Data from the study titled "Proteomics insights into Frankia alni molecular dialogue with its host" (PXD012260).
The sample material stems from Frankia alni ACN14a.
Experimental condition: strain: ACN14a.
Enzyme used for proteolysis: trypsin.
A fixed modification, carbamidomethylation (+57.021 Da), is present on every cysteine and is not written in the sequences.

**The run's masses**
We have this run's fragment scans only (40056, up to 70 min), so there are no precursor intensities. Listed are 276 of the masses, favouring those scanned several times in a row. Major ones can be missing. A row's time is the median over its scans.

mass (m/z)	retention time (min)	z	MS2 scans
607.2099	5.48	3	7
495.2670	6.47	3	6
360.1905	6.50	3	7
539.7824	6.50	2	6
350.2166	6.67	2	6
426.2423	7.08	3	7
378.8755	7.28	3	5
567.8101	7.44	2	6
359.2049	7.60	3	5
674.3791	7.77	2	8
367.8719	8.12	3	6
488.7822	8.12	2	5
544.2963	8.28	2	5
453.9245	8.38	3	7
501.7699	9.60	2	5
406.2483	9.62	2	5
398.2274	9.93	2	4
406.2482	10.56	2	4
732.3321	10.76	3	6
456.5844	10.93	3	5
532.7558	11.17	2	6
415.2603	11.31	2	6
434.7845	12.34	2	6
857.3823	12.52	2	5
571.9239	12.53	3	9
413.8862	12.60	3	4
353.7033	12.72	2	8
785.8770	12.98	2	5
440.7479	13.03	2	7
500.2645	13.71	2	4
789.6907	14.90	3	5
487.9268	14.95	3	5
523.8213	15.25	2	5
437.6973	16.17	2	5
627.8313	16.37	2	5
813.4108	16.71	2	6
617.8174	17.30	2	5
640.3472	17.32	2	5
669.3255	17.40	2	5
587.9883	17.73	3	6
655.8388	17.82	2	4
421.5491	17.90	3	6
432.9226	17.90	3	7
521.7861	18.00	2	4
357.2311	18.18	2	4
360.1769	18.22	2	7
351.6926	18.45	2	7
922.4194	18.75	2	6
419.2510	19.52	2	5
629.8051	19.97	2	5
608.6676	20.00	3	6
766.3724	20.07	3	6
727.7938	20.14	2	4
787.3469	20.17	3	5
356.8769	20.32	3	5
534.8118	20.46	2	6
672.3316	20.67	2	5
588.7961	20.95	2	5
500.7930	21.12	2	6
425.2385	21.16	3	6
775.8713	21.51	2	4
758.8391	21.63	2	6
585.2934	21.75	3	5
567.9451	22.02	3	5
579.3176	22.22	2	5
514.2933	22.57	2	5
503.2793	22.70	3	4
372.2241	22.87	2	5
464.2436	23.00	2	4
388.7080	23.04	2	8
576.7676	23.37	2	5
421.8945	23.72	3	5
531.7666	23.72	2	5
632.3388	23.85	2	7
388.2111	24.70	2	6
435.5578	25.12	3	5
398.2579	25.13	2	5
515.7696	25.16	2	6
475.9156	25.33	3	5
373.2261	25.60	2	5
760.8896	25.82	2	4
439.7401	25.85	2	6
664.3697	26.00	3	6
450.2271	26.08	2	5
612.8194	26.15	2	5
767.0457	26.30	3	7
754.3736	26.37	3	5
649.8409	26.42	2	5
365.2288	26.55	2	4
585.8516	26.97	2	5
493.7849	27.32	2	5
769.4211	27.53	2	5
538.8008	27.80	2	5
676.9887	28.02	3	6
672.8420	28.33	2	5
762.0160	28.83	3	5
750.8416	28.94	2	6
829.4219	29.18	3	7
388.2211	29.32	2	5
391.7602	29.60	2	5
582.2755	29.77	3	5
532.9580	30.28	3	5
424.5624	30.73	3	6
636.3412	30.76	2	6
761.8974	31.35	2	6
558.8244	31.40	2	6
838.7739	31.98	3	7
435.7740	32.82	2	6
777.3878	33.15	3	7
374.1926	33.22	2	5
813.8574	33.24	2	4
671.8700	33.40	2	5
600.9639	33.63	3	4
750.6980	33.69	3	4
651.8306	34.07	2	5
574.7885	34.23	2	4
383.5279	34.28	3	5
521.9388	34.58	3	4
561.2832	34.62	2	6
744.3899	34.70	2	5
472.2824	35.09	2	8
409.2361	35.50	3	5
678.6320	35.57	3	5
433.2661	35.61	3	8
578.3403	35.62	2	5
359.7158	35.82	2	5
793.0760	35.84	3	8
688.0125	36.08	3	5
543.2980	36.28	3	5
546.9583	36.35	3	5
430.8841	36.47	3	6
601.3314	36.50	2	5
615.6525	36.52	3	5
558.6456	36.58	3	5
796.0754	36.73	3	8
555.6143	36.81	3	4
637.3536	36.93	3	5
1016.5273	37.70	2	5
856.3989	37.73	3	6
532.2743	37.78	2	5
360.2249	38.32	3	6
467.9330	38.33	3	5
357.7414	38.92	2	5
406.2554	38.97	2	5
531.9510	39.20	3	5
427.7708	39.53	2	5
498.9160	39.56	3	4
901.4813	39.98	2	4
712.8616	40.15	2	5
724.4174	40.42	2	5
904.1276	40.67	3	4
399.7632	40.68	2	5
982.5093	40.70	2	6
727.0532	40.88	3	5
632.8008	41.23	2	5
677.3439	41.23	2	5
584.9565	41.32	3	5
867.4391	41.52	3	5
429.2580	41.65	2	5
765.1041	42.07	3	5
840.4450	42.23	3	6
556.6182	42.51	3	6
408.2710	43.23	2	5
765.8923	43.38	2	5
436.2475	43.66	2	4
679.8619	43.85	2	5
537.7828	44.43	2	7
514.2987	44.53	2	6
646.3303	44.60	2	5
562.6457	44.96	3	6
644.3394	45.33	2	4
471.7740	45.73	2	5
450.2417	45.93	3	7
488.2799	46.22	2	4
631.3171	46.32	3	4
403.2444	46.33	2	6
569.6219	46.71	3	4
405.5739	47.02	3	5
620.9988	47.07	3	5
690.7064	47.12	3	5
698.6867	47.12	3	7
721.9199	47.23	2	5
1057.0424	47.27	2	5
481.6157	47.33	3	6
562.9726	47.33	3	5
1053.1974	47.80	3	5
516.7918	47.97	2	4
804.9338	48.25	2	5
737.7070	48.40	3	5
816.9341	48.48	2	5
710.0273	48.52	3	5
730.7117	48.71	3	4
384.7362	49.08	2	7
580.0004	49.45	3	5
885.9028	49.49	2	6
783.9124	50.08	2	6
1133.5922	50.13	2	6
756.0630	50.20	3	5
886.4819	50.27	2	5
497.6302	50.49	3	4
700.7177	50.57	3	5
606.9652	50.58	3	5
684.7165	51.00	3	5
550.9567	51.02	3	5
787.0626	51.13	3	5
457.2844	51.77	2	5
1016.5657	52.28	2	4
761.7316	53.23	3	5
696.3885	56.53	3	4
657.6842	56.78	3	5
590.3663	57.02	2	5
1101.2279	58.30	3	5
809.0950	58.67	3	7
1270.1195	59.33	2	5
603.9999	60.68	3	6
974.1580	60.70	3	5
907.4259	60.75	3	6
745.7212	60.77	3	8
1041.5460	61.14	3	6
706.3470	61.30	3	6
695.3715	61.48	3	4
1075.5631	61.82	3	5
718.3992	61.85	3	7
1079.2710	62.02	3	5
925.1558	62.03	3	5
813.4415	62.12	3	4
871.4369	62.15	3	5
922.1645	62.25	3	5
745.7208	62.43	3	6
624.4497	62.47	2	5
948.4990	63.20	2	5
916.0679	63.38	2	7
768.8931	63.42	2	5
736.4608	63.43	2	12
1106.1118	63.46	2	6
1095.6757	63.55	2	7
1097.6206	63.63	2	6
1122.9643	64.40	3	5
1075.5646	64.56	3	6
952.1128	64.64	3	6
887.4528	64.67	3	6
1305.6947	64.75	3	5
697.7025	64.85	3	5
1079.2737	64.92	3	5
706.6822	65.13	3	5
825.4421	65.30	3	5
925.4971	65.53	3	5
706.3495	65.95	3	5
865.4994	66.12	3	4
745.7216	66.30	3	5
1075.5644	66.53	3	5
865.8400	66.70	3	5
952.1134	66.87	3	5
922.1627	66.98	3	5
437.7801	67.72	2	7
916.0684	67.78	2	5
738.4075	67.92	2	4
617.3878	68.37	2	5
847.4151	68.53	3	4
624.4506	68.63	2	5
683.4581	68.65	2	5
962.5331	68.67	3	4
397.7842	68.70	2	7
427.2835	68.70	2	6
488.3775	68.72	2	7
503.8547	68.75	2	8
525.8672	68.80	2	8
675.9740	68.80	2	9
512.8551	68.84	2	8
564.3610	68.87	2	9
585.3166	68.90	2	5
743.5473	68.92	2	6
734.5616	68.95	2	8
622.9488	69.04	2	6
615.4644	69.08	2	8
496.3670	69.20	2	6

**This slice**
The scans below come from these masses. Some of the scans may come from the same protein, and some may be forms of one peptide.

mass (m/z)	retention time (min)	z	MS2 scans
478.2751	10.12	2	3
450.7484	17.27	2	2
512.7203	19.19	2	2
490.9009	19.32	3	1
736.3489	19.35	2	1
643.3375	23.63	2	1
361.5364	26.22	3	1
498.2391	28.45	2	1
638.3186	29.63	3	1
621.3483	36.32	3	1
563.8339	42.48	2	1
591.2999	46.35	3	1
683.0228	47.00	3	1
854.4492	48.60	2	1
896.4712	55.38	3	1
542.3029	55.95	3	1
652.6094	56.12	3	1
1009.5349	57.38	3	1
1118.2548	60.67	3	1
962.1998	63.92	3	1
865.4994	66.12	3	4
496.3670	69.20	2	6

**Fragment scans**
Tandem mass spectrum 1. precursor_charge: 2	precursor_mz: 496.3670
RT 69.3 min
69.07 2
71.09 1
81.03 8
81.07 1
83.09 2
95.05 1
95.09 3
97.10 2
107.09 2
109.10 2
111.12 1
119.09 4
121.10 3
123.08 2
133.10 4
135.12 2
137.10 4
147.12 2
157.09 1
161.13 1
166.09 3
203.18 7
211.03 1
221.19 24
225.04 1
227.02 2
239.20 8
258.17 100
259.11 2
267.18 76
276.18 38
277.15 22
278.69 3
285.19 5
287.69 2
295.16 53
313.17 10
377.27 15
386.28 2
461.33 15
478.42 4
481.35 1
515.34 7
Annotated peaks: no assignments
Candidates: unknown

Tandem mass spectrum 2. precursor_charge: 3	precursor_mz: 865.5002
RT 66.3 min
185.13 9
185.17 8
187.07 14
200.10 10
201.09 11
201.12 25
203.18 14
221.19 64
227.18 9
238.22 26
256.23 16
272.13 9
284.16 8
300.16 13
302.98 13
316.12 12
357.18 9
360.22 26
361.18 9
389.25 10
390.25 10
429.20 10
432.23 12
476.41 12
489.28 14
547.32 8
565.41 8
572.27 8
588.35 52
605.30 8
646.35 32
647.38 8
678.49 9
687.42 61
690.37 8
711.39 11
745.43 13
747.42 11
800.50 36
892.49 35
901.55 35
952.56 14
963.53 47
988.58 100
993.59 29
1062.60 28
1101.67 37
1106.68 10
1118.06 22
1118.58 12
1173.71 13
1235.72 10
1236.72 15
Annotated peaks: no assignments
Candidates: no peptide assigned
Part of the spectrum fits: KPLLIIAEDIEGEALSTLVVNSIR, 3+, precursor 865.17. Ions: y4 489.28, b5 565.41, y5 588.35, b6 678.49, y6 687.42, y7 800.50, y8 901.55, y9 988.58, b9 993.59, y10 1101.67, b10 1106.68

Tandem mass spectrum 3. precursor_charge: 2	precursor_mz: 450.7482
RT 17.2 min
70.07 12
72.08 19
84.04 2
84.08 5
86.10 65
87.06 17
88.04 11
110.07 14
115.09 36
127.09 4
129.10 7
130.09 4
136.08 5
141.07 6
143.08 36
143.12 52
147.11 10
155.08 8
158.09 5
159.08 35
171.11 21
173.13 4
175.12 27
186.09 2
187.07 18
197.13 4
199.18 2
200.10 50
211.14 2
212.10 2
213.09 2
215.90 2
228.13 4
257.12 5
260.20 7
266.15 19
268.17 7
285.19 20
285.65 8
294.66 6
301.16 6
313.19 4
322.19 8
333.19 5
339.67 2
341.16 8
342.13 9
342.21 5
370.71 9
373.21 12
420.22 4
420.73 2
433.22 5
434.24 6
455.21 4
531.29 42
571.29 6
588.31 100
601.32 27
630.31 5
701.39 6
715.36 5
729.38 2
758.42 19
Annotated peaks:
y1 +R 175.12
y3 +SA 333.19
y4 +T 434.24
y5 +P 531.29
y5++ 266.15
y6 +G 588.31
y6++ 294.66
y7 +L 701.39
y8 +G 758.42
b2 +AA 143.08
b3 +G 200.10
b4 +L 313.19
y1-NH3 158.09
y6-NH3 571.29
y6-H2O++ 285.65
y8-H2O++ 370.71
a2 115.09
a4 285.19
internal-GP-CO 127.09
internal-SA-H2O 141.07
internal-GL-CO 143.12
internal-GP 155.08
internal-SA 159.08
internal-GL 171.11
internal-GLG 228.13
internal-LGP 268.17
imm P 70.07
imm L/I 86.10
Candidates: {"AAGLGPTSAR": 0.99}

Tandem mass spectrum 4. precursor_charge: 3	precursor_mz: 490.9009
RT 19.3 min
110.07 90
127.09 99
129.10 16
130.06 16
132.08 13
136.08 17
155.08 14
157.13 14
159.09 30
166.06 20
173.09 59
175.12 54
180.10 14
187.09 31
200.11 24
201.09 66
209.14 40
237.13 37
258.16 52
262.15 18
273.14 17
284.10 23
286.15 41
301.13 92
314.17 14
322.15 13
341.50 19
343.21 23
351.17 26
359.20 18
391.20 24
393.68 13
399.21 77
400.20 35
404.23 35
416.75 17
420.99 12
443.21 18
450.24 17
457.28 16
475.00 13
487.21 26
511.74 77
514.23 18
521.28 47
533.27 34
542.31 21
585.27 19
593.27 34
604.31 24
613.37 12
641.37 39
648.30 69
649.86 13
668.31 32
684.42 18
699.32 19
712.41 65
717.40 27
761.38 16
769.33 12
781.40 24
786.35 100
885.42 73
Annotated peaks:
y1 +R 175.12
y2 +S 262.15
y3 +H 399.21
y3++ 200.11
y4 +D 514.23
y5 +A 585.27
y6 +N 699.32
y7 +S 786.35
y7++ 393.68
y8 +V 885.42
y8++ 443.21
y9++ +H 511.74
y9+++ 341.50
y10++ +Y 593.27
b2 +VW 286.15
a2 258.16
internal-WYH 487.21
imm H 110.07
imm Y 136.08
imm W 159.09
Candidates: {"VWYHVSNADHSR": 0.99}
Apparently also in the isolation window: AELM[Oxidation]AVM[Oxidation]GK, 2+, precursor 491.24. Ions: b2 201.09, b3 314.17, y3 351.17, y4 450.24, y5 521.28, y6 668.31, y7 781.40

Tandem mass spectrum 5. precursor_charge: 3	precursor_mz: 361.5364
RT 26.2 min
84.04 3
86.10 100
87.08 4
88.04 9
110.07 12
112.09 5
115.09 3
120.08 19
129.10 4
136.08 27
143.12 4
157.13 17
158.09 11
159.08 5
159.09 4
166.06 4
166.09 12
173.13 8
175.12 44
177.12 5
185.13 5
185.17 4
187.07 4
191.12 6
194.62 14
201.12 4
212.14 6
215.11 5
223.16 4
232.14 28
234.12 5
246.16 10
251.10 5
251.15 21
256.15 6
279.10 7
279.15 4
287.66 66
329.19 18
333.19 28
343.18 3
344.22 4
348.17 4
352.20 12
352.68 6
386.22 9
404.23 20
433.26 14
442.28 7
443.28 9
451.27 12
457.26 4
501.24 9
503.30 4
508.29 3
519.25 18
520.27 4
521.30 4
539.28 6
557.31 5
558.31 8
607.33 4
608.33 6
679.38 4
Annotated peaks:
y1 +R 175.12
y2 +G 232.14
y3 +T 333.19
y4 +A 404.23
y5 +D 519.25
b2 +LH 251.15
b3 +T 352.20
b4 +V 451.27
b6 +LD 679.38
y1-NH3 158.09
y2-NH3 215.11
y4-H2O 386.22
y5-H2O 501.24
b4-H2O 433.26
a2 223.16
internal-TG 159.08
internal-TV-CO 173.13
internal-DA 187.07
internal-TV 201.12
imm L/I 86.10
imm D 88.04
imm H 110.07
imm R-NH3 112.09
Candidates: {"LHTVLDATGR": 0.99}

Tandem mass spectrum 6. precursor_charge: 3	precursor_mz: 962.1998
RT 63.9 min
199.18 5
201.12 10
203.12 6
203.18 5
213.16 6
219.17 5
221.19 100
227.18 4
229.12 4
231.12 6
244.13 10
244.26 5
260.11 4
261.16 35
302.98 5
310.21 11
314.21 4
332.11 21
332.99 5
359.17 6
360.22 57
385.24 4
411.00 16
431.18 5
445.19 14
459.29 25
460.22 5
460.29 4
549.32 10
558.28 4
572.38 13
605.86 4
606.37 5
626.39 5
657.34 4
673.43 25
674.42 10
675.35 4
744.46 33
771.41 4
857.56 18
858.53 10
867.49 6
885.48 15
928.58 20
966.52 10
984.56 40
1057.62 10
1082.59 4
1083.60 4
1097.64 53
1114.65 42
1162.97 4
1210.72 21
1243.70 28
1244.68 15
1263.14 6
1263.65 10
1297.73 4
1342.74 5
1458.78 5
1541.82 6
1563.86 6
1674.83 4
Annotated peaks: no assignments
Candidates: unidentified
Part of the spectrum fits: VMQTSKPLVIISEDVEGEALATLVVNK, 3+, precursor 961.86. Ions: b2 231.12, y2 261.16, b3 359.17, y3 360.22, y4 459.29, b4 460.22, y5 572.38, y6 673.43, b6 675.35, y7 744.46, y9 928.58, b9 984.56, b10 1097.64, y11 1114.65, b11 1210.72, b14 1541.82

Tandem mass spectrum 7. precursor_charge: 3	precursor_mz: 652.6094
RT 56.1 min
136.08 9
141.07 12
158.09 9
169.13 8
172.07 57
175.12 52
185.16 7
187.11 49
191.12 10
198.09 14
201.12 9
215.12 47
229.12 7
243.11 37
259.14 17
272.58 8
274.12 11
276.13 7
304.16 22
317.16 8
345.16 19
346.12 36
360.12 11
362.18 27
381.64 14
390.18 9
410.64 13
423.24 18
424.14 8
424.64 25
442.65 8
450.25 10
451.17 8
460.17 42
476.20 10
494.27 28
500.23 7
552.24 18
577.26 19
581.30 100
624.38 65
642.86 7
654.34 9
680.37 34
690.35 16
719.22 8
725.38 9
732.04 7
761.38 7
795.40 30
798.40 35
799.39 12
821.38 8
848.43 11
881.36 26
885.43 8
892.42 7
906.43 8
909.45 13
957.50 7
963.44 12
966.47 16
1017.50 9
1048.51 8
Annotated peaks: no assignments
Candidates: none found

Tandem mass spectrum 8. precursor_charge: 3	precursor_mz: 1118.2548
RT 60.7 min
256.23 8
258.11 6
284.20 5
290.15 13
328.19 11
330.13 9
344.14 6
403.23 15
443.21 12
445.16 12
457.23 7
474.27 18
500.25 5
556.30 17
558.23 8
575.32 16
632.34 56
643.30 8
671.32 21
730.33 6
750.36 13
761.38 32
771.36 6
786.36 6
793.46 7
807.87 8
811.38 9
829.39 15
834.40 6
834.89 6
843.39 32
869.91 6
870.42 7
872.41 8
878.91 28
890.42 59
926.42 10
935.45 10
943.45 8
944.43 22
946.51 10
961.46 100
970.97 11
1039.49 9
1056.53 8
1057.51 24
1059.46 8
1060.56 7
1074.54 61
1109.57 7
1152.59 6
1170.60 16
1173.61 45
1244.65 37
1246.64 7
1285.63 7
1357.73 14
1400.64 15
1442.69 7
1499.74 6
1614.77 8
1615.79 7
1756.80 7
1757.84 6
Annotated peaks: no assignments
Candidates: no reliable match

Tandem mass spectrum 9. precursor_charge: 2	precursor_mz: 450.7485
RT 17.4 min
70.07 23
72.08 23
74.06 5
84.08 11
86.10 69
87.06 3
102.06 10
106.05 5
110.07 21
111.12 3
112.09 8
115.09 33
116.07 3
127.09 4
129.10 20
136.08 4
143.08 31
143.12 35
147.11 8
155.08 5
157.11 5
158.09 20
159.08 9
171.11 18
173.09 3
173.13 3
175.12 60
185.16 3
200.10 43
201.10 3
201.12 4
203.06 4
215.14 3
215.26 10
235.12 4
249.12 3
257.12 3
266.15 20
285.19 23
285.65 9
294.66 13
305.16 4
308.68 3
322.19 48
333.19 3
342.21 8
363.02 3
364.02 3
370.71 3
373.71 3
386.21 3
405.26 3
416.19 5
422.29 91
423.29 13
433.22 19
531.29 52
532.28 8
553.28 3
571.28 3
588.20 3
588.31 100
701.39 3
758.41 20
The same precursor as scan 3 and at about the same time. Shared peaks include scan 3's y1, y3, y5, y5++, y6, y6++, y7 and y8.
Annotated peaks:
y1 +R 175.12
y3 +SA 333.19
y5 +PT 531.29
y5++ 266.15
y6 +G 588.31
y6++ 294.66
y7 +L 701.39
y8 +G 758.41
b2 +AA 143.08
b3 +G 200.10
y1-H2O 157.11
y1-NH3 158.09
y6-H2O++ 285.65
y8-H2O++ 370.71
a2 115.09
internal-GP-CO 127.09
internal-GL-CO 143.12
internal-GP 155.08
internal-SA 159.08
internal-GL 171.11
imm P 70.07
imm T 74.06
imm L/I 86.10
imm R-NH3 112.09
Candidates: {"AAGLGPTSAR": 0.99}

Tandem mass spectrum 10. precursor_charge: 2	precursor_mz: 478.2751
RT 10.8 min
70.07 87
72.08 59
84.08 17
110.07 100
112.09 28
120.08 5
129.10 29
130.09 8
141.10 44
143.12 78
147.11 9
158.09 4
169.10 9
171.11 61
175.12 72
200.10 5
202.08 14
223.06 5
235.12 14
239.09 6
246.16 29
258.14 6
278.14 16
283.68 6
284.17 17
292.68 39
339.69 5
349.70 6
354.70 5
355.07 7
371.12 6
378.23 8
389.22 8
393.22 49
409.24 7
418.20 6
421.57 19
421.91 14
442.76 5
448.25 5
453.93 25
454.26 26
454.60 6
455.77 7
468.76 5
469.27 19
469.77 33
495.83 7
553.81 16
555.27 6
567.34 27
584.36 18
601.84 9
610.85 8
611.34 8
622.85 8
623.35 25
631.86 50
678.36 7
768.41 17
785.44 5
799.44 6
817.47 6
Annotated peaks:
y1 +R 175.12
y5 584.36
y5++ 292.68
y6++ +N 349.70
y7 +S 785.44
y7++ 393.22
y8++ +V 442.76
b2 +AV 171.11
b3 +S 258.14
y1-NH3 158.09
y5-NH3 567.34
y5-NH3++ 284.17
y7-NH3 768.41
a2 143.12
prec-H2O++ 469.27
prec-NH3++ 469.77
internal-SN 202.08
imm P 70.07
imm V 72.08
imm R-NH3 112.09
Candidates: {"AVSNPVGRR": 0.80}

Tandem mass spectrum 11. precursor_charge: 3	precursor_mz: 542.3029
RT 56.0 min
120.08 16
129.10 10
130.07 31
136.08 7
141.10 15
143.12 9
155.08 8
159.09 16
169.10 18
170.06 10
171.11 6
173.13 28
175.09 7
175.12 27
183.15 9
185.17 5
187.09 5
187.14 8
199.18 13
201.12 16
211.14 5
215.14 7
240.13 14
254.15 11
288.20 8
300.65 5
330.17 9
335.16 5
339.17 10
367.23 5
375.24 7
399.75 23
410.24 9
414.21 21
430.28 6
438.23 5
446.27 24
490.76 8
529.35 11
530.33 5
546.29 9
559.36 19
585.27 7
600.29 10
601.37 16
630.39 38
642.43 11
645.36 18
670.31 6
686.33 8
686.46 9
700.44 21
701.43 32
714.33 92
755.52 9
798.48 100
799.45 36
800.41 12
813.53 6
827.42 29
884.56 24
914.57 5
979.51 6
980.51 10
Annotated peaks:
y1 +R 175.12
y2 +L 288.20
y3 +S 375.24
y4 +A 446.27
y5 +L 559.36
y6 +A 630.39
y7 +A 701.43
y8 +P 798.48
y8++ 399.75
b4 414.21
b5 +W 600.29
b5++ 300.65
b6 +N 714.33
b7 +L 827.42
a6 686.33
internal-PA-CO 141.10
internal-PA 169.10
internal-LP-CO 183.15
internal-LP 211.14
internal-PAA 240.13
imm W 159.09
Candidates: {"DRAAWNLPAALASLR": 0.99}
Apparently also in the isolation window: TVELLVALAR, 2+, precursor 542.84. Ions: b2 201.12, b3 330.17, y4 430.28, y5 529.35, y6 642.43, y7 755.52, y8 884.56

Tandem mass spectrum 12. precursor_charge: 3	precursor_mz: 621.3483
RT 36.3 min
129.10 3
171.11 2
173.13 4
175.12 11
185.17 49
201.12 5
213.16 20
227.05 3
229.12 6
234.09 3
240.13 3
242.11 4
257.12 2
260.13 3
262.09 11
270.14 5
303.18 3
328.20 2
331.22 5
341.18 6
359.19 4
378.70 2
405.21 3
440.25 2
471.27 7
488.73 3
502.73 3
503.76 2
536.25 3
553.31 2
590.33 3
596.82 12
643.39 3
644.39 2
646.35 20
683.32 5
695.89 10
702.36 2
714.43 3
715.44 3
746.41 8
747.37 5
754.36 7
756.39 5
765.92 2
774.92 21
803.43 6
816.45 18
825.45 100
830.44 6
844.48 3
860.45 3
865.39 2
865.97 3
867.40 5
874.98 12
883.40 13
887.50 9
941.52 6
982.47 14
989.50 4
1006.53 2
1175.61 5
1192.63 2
Annotated peaks:
y1 +R 175.12
y2 +R 331.22
y9 1006.53
y9++ 503.76
y10++ +V 553.31
y11 +S 1192.63
y11++ 596.82
y12++ +V 646.35
y13++ +V 695.89
y14++ +T 746.41
y15++ +G 774.92
y16++ +T 825.45
y17++ +V 874.98
b2 +IV 213.16
b17++ 844.48
y6-NH3 702.36
y9-NH3 989.50
y11-NH3 1175.61
y15-H2O++ 765.92
y16-H2O++ 816.45
y17-H2O++ 865.97
a2 185.17
internal-VT-CO 173.13
internal-VT 201.12
internal-TGT-H2O 242.11
internal-TGT 260.13
internal-VTGT 359.19
Candidates: {"IVTGTVVSVSTVTGTERR": 0.99}
Apparently also in the isolation window: TCVEAFMNSGK, 2+, precursor 622.27. Ions: b2 262.09, y4 405.21, y5 536.25, y6 683.32, y7 754.36, y8 883.40, y9 982.47

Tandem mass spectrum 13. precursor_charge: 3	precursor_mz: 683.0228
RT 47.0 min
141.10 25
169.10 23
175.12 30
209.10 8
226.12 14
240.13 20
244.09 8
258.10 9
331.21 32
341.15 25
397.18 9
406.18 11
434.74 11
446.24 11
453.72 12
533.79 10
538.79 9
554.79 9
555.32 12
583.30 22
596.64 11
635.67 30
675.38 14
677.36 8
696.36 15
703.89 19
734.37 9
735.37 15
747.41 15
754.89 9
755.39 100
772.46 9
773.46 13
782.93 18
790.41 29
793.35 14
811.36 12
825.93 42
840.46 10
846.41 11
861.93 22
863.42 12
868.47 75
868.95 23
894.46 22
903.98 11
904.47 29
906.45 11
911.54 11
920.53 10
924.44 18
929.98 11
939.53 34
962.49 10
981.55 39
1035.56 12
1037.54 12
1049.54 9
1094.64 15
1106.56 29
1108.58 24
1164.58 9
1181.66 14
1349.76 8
Annotated peaks:
y1 +R 175.12
y3 +GV 331.21
y4 +D 446.24
y5 +H 583.30
y7 +AT 755.39
y8 +L 868.47
y8++ 434.74
y9 +L 981.55
y10 +L 1094.64
y11 +S 1181.66
y13 +PA 1349.76
y13++ 675.38
y14++ +G 703.89
y15++ +S 747.41
y16++ +A 782.93
y18++ +GD 868.95
y19++ +A 904.47
y20+++ +P 635.67
b3 +AAP 240.13
internal-AP-CO 141.10
internal-AP 169.10
internal-PAG 226.12
internal-AGD 244.09
internal-PAGD 341.15
Candidates: {"AAPAGDASGPASLLLATHDGVR": 0.98}

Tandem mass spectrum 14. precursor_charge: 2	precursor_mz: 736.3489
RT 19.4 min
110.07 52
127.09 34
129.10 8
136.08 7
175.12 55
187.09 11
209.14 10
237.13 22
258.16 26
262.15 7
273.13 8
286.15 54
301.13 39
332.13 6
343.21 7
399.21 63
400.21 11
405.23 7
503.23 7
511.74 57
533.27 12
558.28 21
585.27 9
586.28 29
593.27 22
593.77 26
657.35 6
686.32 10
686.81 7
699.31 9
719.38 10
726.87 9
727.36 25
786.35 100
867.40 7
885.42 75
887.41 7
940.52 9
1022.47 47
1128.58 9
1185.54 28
Annotated peaks:
y1 +R 175.12
y2 +S 262.15
y3 +H 399.21
y5 +AD 585.27
y6 +N 699.31
y7 +S 786.35
y8 +V 885.42
y9 +H 1022.47
y9++ 511.74
y10 +Y 1185.54
y10++ 593.27
y11++ +W 686.32
b2 +VW 286.15
b4 +YH 586.28
y8-H2O 867.40
y9-NH3++ 503.23
a2 258.16
a4 558.28
internal-HV-CO 209.14
internal-HV 237.13
internal-YH-CO 273.13
internal-YH 301.13
imm H 110.07
imm Y 136.08
y10++ iso1 593.77
Candidates: {"VWYHVSNADHSR via the M+1 peak": 0.99}

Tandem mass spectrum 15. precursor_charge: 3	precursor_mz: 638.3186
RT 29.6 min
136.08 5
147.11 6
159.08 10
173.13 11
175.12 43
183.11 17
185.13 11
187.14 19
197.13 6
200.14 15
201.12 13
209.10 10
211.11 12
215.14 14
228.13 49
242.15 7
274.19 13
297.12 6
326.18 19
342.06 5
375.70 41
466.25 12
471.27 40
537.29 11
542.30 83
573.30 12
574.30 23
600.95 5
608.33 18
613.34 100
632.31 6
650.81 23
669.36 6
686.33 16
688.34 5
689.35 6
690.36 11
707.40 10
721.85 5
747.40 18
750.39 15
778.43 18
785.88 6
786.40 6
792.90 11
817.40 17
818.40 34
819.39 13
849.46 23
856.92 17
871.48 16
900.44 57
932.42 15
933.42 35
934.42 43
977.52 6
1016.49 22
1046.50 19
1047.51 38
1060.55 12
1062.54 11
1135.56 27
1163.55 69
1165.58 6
Annotated peaks:
y1 +R 175.12
y5 471.27
y6 +A 542.30
y7 +A 613.34
y8++ +H 375.70
y13++ 669.36
y16++ +EMD 856.92
y17++ +S 900.44
b2 +IS 201.12
b9 1016.49
b10 +F 1163.55
b11++ +H 650.81
b12++ +A 686.33
b13++ +A 721.85
b15++ +GA 785.88
y3-NH3 326.18
b2-H2O 183.11
a2 173.13
a10 1135.56
prec-H2O+++ 632.31
internal-NL-CO 200.14
internal-HA 209.10
internal-NL 228.13
Candidates: {"ISEMDRNLGFHAAGAPAR": 0.99}

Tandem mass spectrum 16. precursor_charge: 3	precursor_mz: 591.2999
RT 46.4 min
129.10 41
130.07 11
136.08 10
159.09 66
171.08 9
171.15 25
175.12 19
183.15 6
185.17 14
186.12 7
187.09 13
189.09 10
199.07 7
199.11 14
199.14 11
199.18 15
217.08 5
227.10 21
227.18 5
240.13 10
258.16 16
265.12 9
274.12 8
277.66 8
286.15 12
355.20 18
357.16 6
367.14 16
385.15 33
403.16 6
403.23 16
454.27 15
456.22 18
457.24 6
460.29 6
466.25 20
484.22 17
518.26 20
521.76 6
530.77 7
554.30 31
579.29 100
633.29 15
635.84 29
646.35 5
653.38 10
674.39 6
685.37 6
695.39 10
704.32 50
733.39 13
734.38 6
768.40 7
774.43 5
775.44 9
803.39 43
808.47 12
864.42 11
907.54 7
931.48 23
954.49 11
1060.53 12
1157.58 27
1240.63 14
Annotated peaks:
y1 +R 175.12
y3 +VE 403.23
y4 +D 518.26
y5 +D 633.29
y6 +A 704.32
y7 +V 803.39
y8 +K 931.48
y8++ 466.25
y9 +E 1060.53
y9++ 530.77
y10 +P 1157.58
y10++ 579.29
y11++ +I 635.84
y12++ +V 685.37
b2 +ES 217.08
b3 +W 403.16
y2-H2O 286.15
y8-H2O++ 457.24
y9-H2O++ 521.76
b2-H2O 199.07
b3-H2O 385.15
b4-H2O 484.22
a2 189.09
internal-PE-CO 199.11
internal-PE 227.10
internal-SW 274.12
internal-PEK 355.20
internal-PEKV 454.27
imm W 159.09
Candidates: {"ESWVIPEKVADDVER": 0.99}
Apparently also in the isolation window: VLRPGGDLVMSADALTR, 3+, precursor 590.99. Ions: y4 460.29, y6 646.35, b7 695.39, y7 733.39, b8 808.47, y8 864.42, b9 907.54

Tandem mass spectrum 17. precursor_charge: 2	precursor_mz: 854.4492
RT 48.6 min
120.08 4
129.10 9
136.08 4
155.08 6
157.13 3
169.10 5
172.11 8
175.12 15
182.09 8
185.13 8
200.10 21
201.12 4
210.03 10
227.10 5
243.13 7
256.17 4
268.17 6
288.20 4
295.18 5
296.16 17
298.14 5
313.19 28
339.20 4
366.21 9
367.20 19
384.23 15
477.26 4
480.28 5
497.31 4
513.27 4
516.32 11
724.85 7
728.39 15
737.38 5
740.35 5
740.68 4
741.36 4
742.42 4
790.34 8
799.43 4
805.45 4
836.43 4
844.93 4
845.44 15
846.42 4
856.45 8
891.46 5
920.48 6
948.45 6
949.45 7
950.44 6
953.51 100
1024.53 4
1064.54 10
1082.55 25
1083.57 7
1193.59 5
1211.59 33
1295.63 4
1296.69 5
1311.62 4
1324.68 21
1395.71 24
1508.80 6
Annotated peaks:
y1 +R 175.12
y2 +L 288.20
y4 +EV 516.32
y6 +PD 728.39
y7 +A 799.43
y8 +G 856.45
y9 +P 953.51
y9++ 477.26
y10 +E 1082.55
y11 +E 1211.59
y12 +L 1324.68
y13 +A 1395.71
y14 +I 1508.80
b2 +QA 200.10
b3 +I 313.19
b4 +A 384.23
b5 +L 497.31
y10-H2O 1064.54
y11-H2O 1193.59
b2-H2O 182.09
b3-H2O 295.18
b3-NH3 296.16
b4-H2O 366.21
b4-NH3 367.20
b5-NH3 480.28
b7-H2O 737.38
b9-H2O 891.46
a2 172.11
prec-H2O++ 845.44
internal-PG 155.08
internal-AI-CO 157.13
internal-AP 169.10
internal-AI 185.13
internal-EP 227.10
internal-LE 243.13
internal-AIA 256.17
Candidates: {"QAIALEEPGAPDEVLR": 0.99}

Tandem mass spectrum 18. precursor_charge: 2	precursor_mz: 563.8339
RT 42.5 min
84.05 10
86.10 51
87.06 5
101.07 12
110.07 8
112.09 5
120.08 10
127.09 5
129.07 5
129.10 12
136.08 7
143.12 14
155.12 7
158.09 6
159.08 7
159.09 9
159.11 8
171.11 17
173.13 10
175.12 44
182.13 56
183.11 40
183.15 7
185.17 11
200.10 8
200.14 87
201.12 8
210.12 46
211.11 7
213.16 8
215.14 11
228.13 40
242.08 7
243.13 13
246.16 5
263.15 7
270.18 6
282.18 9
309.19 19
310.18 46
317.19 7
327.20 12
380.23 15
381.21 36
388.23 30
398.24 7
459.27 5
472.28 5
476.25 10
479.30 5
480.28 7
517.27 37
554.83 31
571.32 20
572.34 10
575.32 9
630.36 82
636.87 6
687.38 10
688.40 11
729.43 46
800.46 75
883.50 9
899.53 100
Annotated peaks:
y1 +R 175.12
y2 +A 246.16
y3 +A 317.19
y4 +A 388.23
y5 +E 517.27
y6 +L 630.36
y7 +V 729.43
y8 +A 800.46
y9 +V 899.53
b2 +QV 228.13
b3 +V 327.20
b4 +A 398.24
y1-NH3 158.09
b2-H2O 210.12
b2-NH3 211.11
b3-H2O 309.19
b3-NH3 310.18
b4-H2O 380.23
b4-NH3 381.21
b5-H2O 479.30
b5-NH3 480.28
a1 101.07
a2 200.14
prec-H2O++ 554.83
internal-VA-CO 143.12
internal-VA 171.11
internal-VL-CO 185.17
internal-VL 213.16
internal-LE-CO 215.14
internal-LE 243.13
internal-VVA 270.18
imm E-H2O 84.05
imm L/I 86.10
imm R-NH3 112.09
Candidates: {"QVVAVLEAAAR": 0.99}

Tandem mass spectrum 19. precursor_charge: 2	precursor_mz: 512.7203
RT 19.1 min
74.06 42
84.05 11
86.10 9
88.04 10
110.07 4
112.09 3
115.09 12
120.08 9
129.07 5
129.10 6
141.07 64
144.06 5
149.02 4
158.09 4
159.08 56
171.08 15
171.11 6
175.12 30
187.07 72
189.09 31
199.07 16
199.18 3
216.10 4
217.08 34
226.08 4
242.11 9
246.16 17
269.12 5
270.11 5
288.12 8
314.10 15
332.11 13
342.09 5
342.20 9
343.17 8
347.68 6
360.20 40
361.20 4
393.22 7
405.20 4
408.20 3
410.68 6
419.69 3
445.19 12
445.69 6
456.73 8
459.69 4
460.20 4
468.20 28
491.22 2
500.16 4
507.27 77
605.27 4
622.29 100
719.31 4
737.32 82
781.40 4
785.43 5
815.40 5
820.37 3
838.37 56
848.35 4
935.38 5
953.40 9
Annotated peaks: no assignments
Candidates: no reliable match

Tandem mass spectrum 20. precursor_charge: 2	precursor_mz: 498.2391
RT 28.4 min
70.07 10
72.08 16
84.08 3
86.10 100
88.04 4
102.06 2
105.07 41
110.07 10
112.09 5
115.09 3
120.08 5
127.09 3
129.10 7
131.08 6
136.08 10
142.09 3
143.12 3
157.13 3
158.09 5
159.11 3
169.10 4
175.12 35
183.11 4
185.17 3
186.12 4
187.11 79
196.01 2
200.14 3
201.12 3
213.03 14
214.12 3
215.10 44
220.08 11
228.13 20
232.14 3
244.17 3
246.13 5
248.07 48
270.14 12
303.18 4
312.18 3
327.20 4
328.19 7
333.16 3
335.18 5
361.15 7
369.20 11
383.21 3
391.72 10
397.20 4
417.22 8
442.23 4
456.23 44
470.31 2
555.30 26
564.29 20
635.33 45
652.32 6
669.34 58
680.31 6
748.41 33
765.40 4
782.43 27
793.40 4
Annotated peaks:
y1 +R 175.12
y2 +G 232.14
y3 +A 303.18
y4 +N 417.22
y5 +F 564.29
y6 +A 635.33
y7 +I 748.41
b2 +SC 248.07
b3 +I 361.15
y1-NH3 158.09
a2 220.08
a3 333.16
imm L/I 86.10
imm R-NH3 112.09
imm F 120.08
Candidates: {"SCIAFNAGR": 0.99}

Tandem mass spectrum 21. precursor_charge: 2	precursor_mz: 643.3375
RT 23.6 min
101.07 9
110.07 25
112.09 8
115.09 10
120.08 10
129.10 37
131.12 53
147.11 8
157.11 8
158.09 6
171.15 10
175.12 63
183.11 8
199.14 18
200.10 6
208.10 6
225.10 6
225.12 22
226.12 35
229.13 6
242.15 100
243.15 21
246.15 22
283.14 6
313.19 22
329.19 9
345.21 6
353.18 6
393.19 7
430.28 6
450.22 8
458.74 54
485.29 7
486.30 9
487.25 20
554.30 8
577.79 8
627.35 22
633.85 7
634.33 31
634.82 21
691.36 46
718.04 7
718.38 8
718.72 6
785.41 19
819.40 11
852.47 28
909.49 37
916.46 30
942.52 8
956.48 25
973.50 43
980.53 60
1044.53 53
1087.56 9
Annotated peaks:
y1 +R 175.12
y2 +A 246.15
y3 +M[Oxidation] 393.19
y6 +GAI 634.33
y7 +G 691.36
y8 +Q 819.40
y9 +P 916.46
y9++ 458.74
y10 +G 973.50
y10++ 487.25
y11 +A 1044.53
b2 +LQ 242.15
b3 +A 313.19
y1-H2O 157.11
y1-NH3 158.09
y2-NH3 229.13
y3-CH4SO 329.19
y7-CH4SO 627.35
y9-CH4SO 852.47
y9-NH3++ 450.22
y10-CH4SO 909.49
y10-NH3 956.48
y11-CH4SO 980.53
b2-NH3 225.12
b4-NH3 353.18
prec-NH3++ 634.82
internal-QA 200.10
internal-PQ 226.12
internal-GPQ 283.14
imm Q 101.07
imm R-NH3 112.09
Candidates: {"LQAGPQGGAIM[Oxidation]AR": 0.99}

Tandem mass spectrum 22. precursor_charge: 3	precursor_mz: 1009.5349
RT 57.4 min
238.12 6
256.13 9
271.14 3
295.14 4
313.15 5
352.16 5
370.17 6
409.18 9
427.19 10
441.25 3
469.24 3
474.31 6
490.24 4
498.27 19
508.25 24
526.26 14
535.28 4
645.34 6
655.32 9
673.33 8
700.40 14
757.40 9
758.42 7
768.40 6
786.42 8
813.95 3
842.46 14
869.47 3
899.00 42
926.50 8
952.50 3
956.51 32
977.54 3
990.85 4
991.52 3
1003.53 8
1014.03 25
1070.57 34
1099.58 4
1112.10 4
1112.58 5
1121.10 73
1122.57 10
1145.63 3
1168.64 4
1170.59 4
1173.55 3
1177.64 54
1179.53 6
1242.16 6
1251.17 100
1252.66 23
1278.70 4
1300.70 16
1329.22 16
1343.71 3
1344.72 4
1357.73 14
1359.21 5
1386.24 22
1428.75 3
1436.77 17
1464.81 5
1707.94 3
Annotated peaks:
y4 474.31
y6 +PE 700.40
y8 +PE 926.50
y14++ 757.40
y15++ +L 813.95
y16++ +G 842.46
y17++ +L 899.00
y18++ +D 956.51
y19++ +D 1014.03
y20++ +L 1070.57
y21++ +T 1121.10
y22++ +L 1177.64
y23++ +F 1251.17
y24++ +V 1300.70
y25++ +G 1329.22
y26++ +G 1357.73
y27++ +G 1386.24
y28++ +T 1436.77
b3 +GPT 256.13
b4 +G 313.15
b5 +G 370.17
b6 +G 427.19
b7 +V 526.26
b8 +F 673.33
b9 +L 786.42
b23++ 1099.58
y21-H2O++ 1112.10
y21-NH3++ 1112.58
y22-H2O++ 1168.64
y23-H2O++ 1242.16
b3-H2O 238.12
b4-H2O 295.14
b5-H2O 352.16
b6-H2O 409.18
b7-H2O 508.25
b8-H2O 655.32
b9-H2O 768.40
a7 498.27
a8 645.34
a9 758.42
prec-H2O+++ 1003.53
internal-GGGV 271.14
internal-PTGGGV 469.24
Candidates: {"GPTGGGVFLTLDDLGLGSSTVRPEPELVSR": 0.99}

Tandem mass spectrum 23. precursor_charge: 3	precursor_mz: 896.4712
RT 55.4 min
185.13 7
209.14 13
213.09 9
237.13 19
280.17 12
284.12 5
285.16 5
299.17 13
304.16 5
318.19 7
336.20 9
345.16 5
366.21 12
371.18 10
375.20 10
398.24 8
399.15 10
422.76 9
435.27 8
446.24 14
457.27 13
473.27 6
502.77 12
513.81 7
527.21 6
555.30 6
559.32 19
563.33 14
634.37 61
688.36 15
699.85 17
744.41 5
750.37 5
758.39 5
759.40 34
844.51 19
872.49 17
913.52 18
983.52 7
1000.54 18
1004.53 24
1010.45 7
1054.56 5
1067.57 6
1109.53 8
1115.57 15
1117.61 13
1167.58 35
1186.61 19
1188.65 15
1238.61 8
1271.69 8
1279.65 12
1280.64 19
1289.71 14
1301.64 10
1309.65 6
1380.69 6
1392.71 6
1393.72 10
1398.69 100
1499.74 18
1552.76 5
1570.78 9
Annotated peaks:
y2 +ER 304.16
y3 +A 375.20
y4 +A 446.24
y5 +L 559.32
y5++ 280.17
y6 +E 688.36
y7 +A 759.40
y8 +L 872.49
y9 +Q 1000.54
y10 +D 1115.57
y11 +A 1186.61
y12 +D 1301.64
y13 +P 1398.69
y13++ 699.85
y14 +T 1499.74
y14++ 750.37
y15 +A 1570.78
b2 +HV 237.13
b3 +V 336.20
b4 +V 435.27
b5 +Q 563.33
b6 +A 634.37
b7++ +P 366.21
b8 +L 844.51
b8++ 422.76
b9 +C 1004.53
b9++ 502.77
b10 +L 1117.61
b11 +A 1188.65
b12 +T 1289.71
y9-NH3 983.52
y13-H2O 1380.69
y15-H2O 1552.76
b3-H2O 318.19
b12-H2O 1271.69
a2 209.14
internal-LA 185.13
internal-PD 213.09
internal-PDA 284.12
internal-VQA 299.17
internal-CLA 345.16
internal-PLC 371.18
internal-VVQA 398.24
internal-PDAD 399.15
internal-PDADQ 527.21
internal-PLCLA 555.30
Candidates: {"HVVVQAPLCLATPDADQLAELAAER": 0.90}

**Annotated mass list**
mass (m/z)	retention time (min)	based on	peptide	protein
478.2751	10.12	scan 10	AVSNPVGRR (uncertain)	mqnB, if the peptide is right
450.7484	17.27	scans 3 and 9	AAGLGPTSAR	Oxidoreductase (Q0RFM4)
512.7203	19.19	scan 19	unassigned	-
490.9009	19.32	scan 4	VWYHVSNADHSR	Oxidoreductase (Q0RFM4)
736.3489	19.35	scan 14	VWYHVSNADHSR via the M+1 peak	Oxidoreductase (Q0RFM4)
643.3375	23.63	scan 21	LQAGPQGGAIM[Oxidation]AR	Oxidoreductase (Q0RFM4)
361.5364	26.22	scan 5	LHTVLDATGR	mqnB
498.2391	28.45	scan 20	SCIAFNAGR	Uncharacterized protein (Q0RM95)
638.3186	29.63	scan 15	ISEMDRNLGFHAAGAPAR	mqnB
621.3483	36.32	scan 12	IVTGTVVSVSTVTGTERR	mqnB
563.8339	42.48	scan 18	QVVAVLEAAAR	Oxidoreductase (Q0RFM4)
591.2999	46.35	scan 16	ESWVIPEKVADDVER	Oxidoreductase (Q0RFM4)
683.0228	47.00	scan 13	AAPAGDASGPASLLLATHDGVR	Oxidoreductase (Q0RFM4)
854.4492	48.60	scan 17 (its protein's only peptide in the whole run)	QAIALEEPGAPDEVLR	cca (rests on one peptide)
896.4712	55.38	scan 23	HVVVQAPLCLATPDADQLAELAAER	Oxidoreductase (Q0RFM4)
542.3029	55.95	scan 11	DRAAWNLPAALASLR	mqnB
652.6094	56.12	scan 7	unassigned	-
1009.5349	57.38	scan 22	GPTGGGVFLTLDDLGLGSSTVRPEPELVSR	mqnB
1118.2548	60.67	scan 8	unassigned	-
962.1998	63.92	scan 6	unassigned	-
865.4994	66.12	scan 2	unassigned	-
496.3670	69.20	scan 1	unassigned	-

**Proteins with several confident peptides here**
- Scans 3, 4, 9, 13, 14, 16, 18, 21 and 23: 7 peptides of Oxidoreductase (FRAAL5078, Q0RFM4). These scans cover residues 47-56, 121-133, 141-155, 300-324, 413-424, 488-509 and 551-561 of its 573 residues.
- Scans 5, 11, 12, 15 and 22: 5 peptides of Futalosine hydrolase (mqnB, Q0RB31). These scans cover residues 160-177, 184-223, 225-242 and 287-301 of its 341 residues. Scan 10 may belong here too.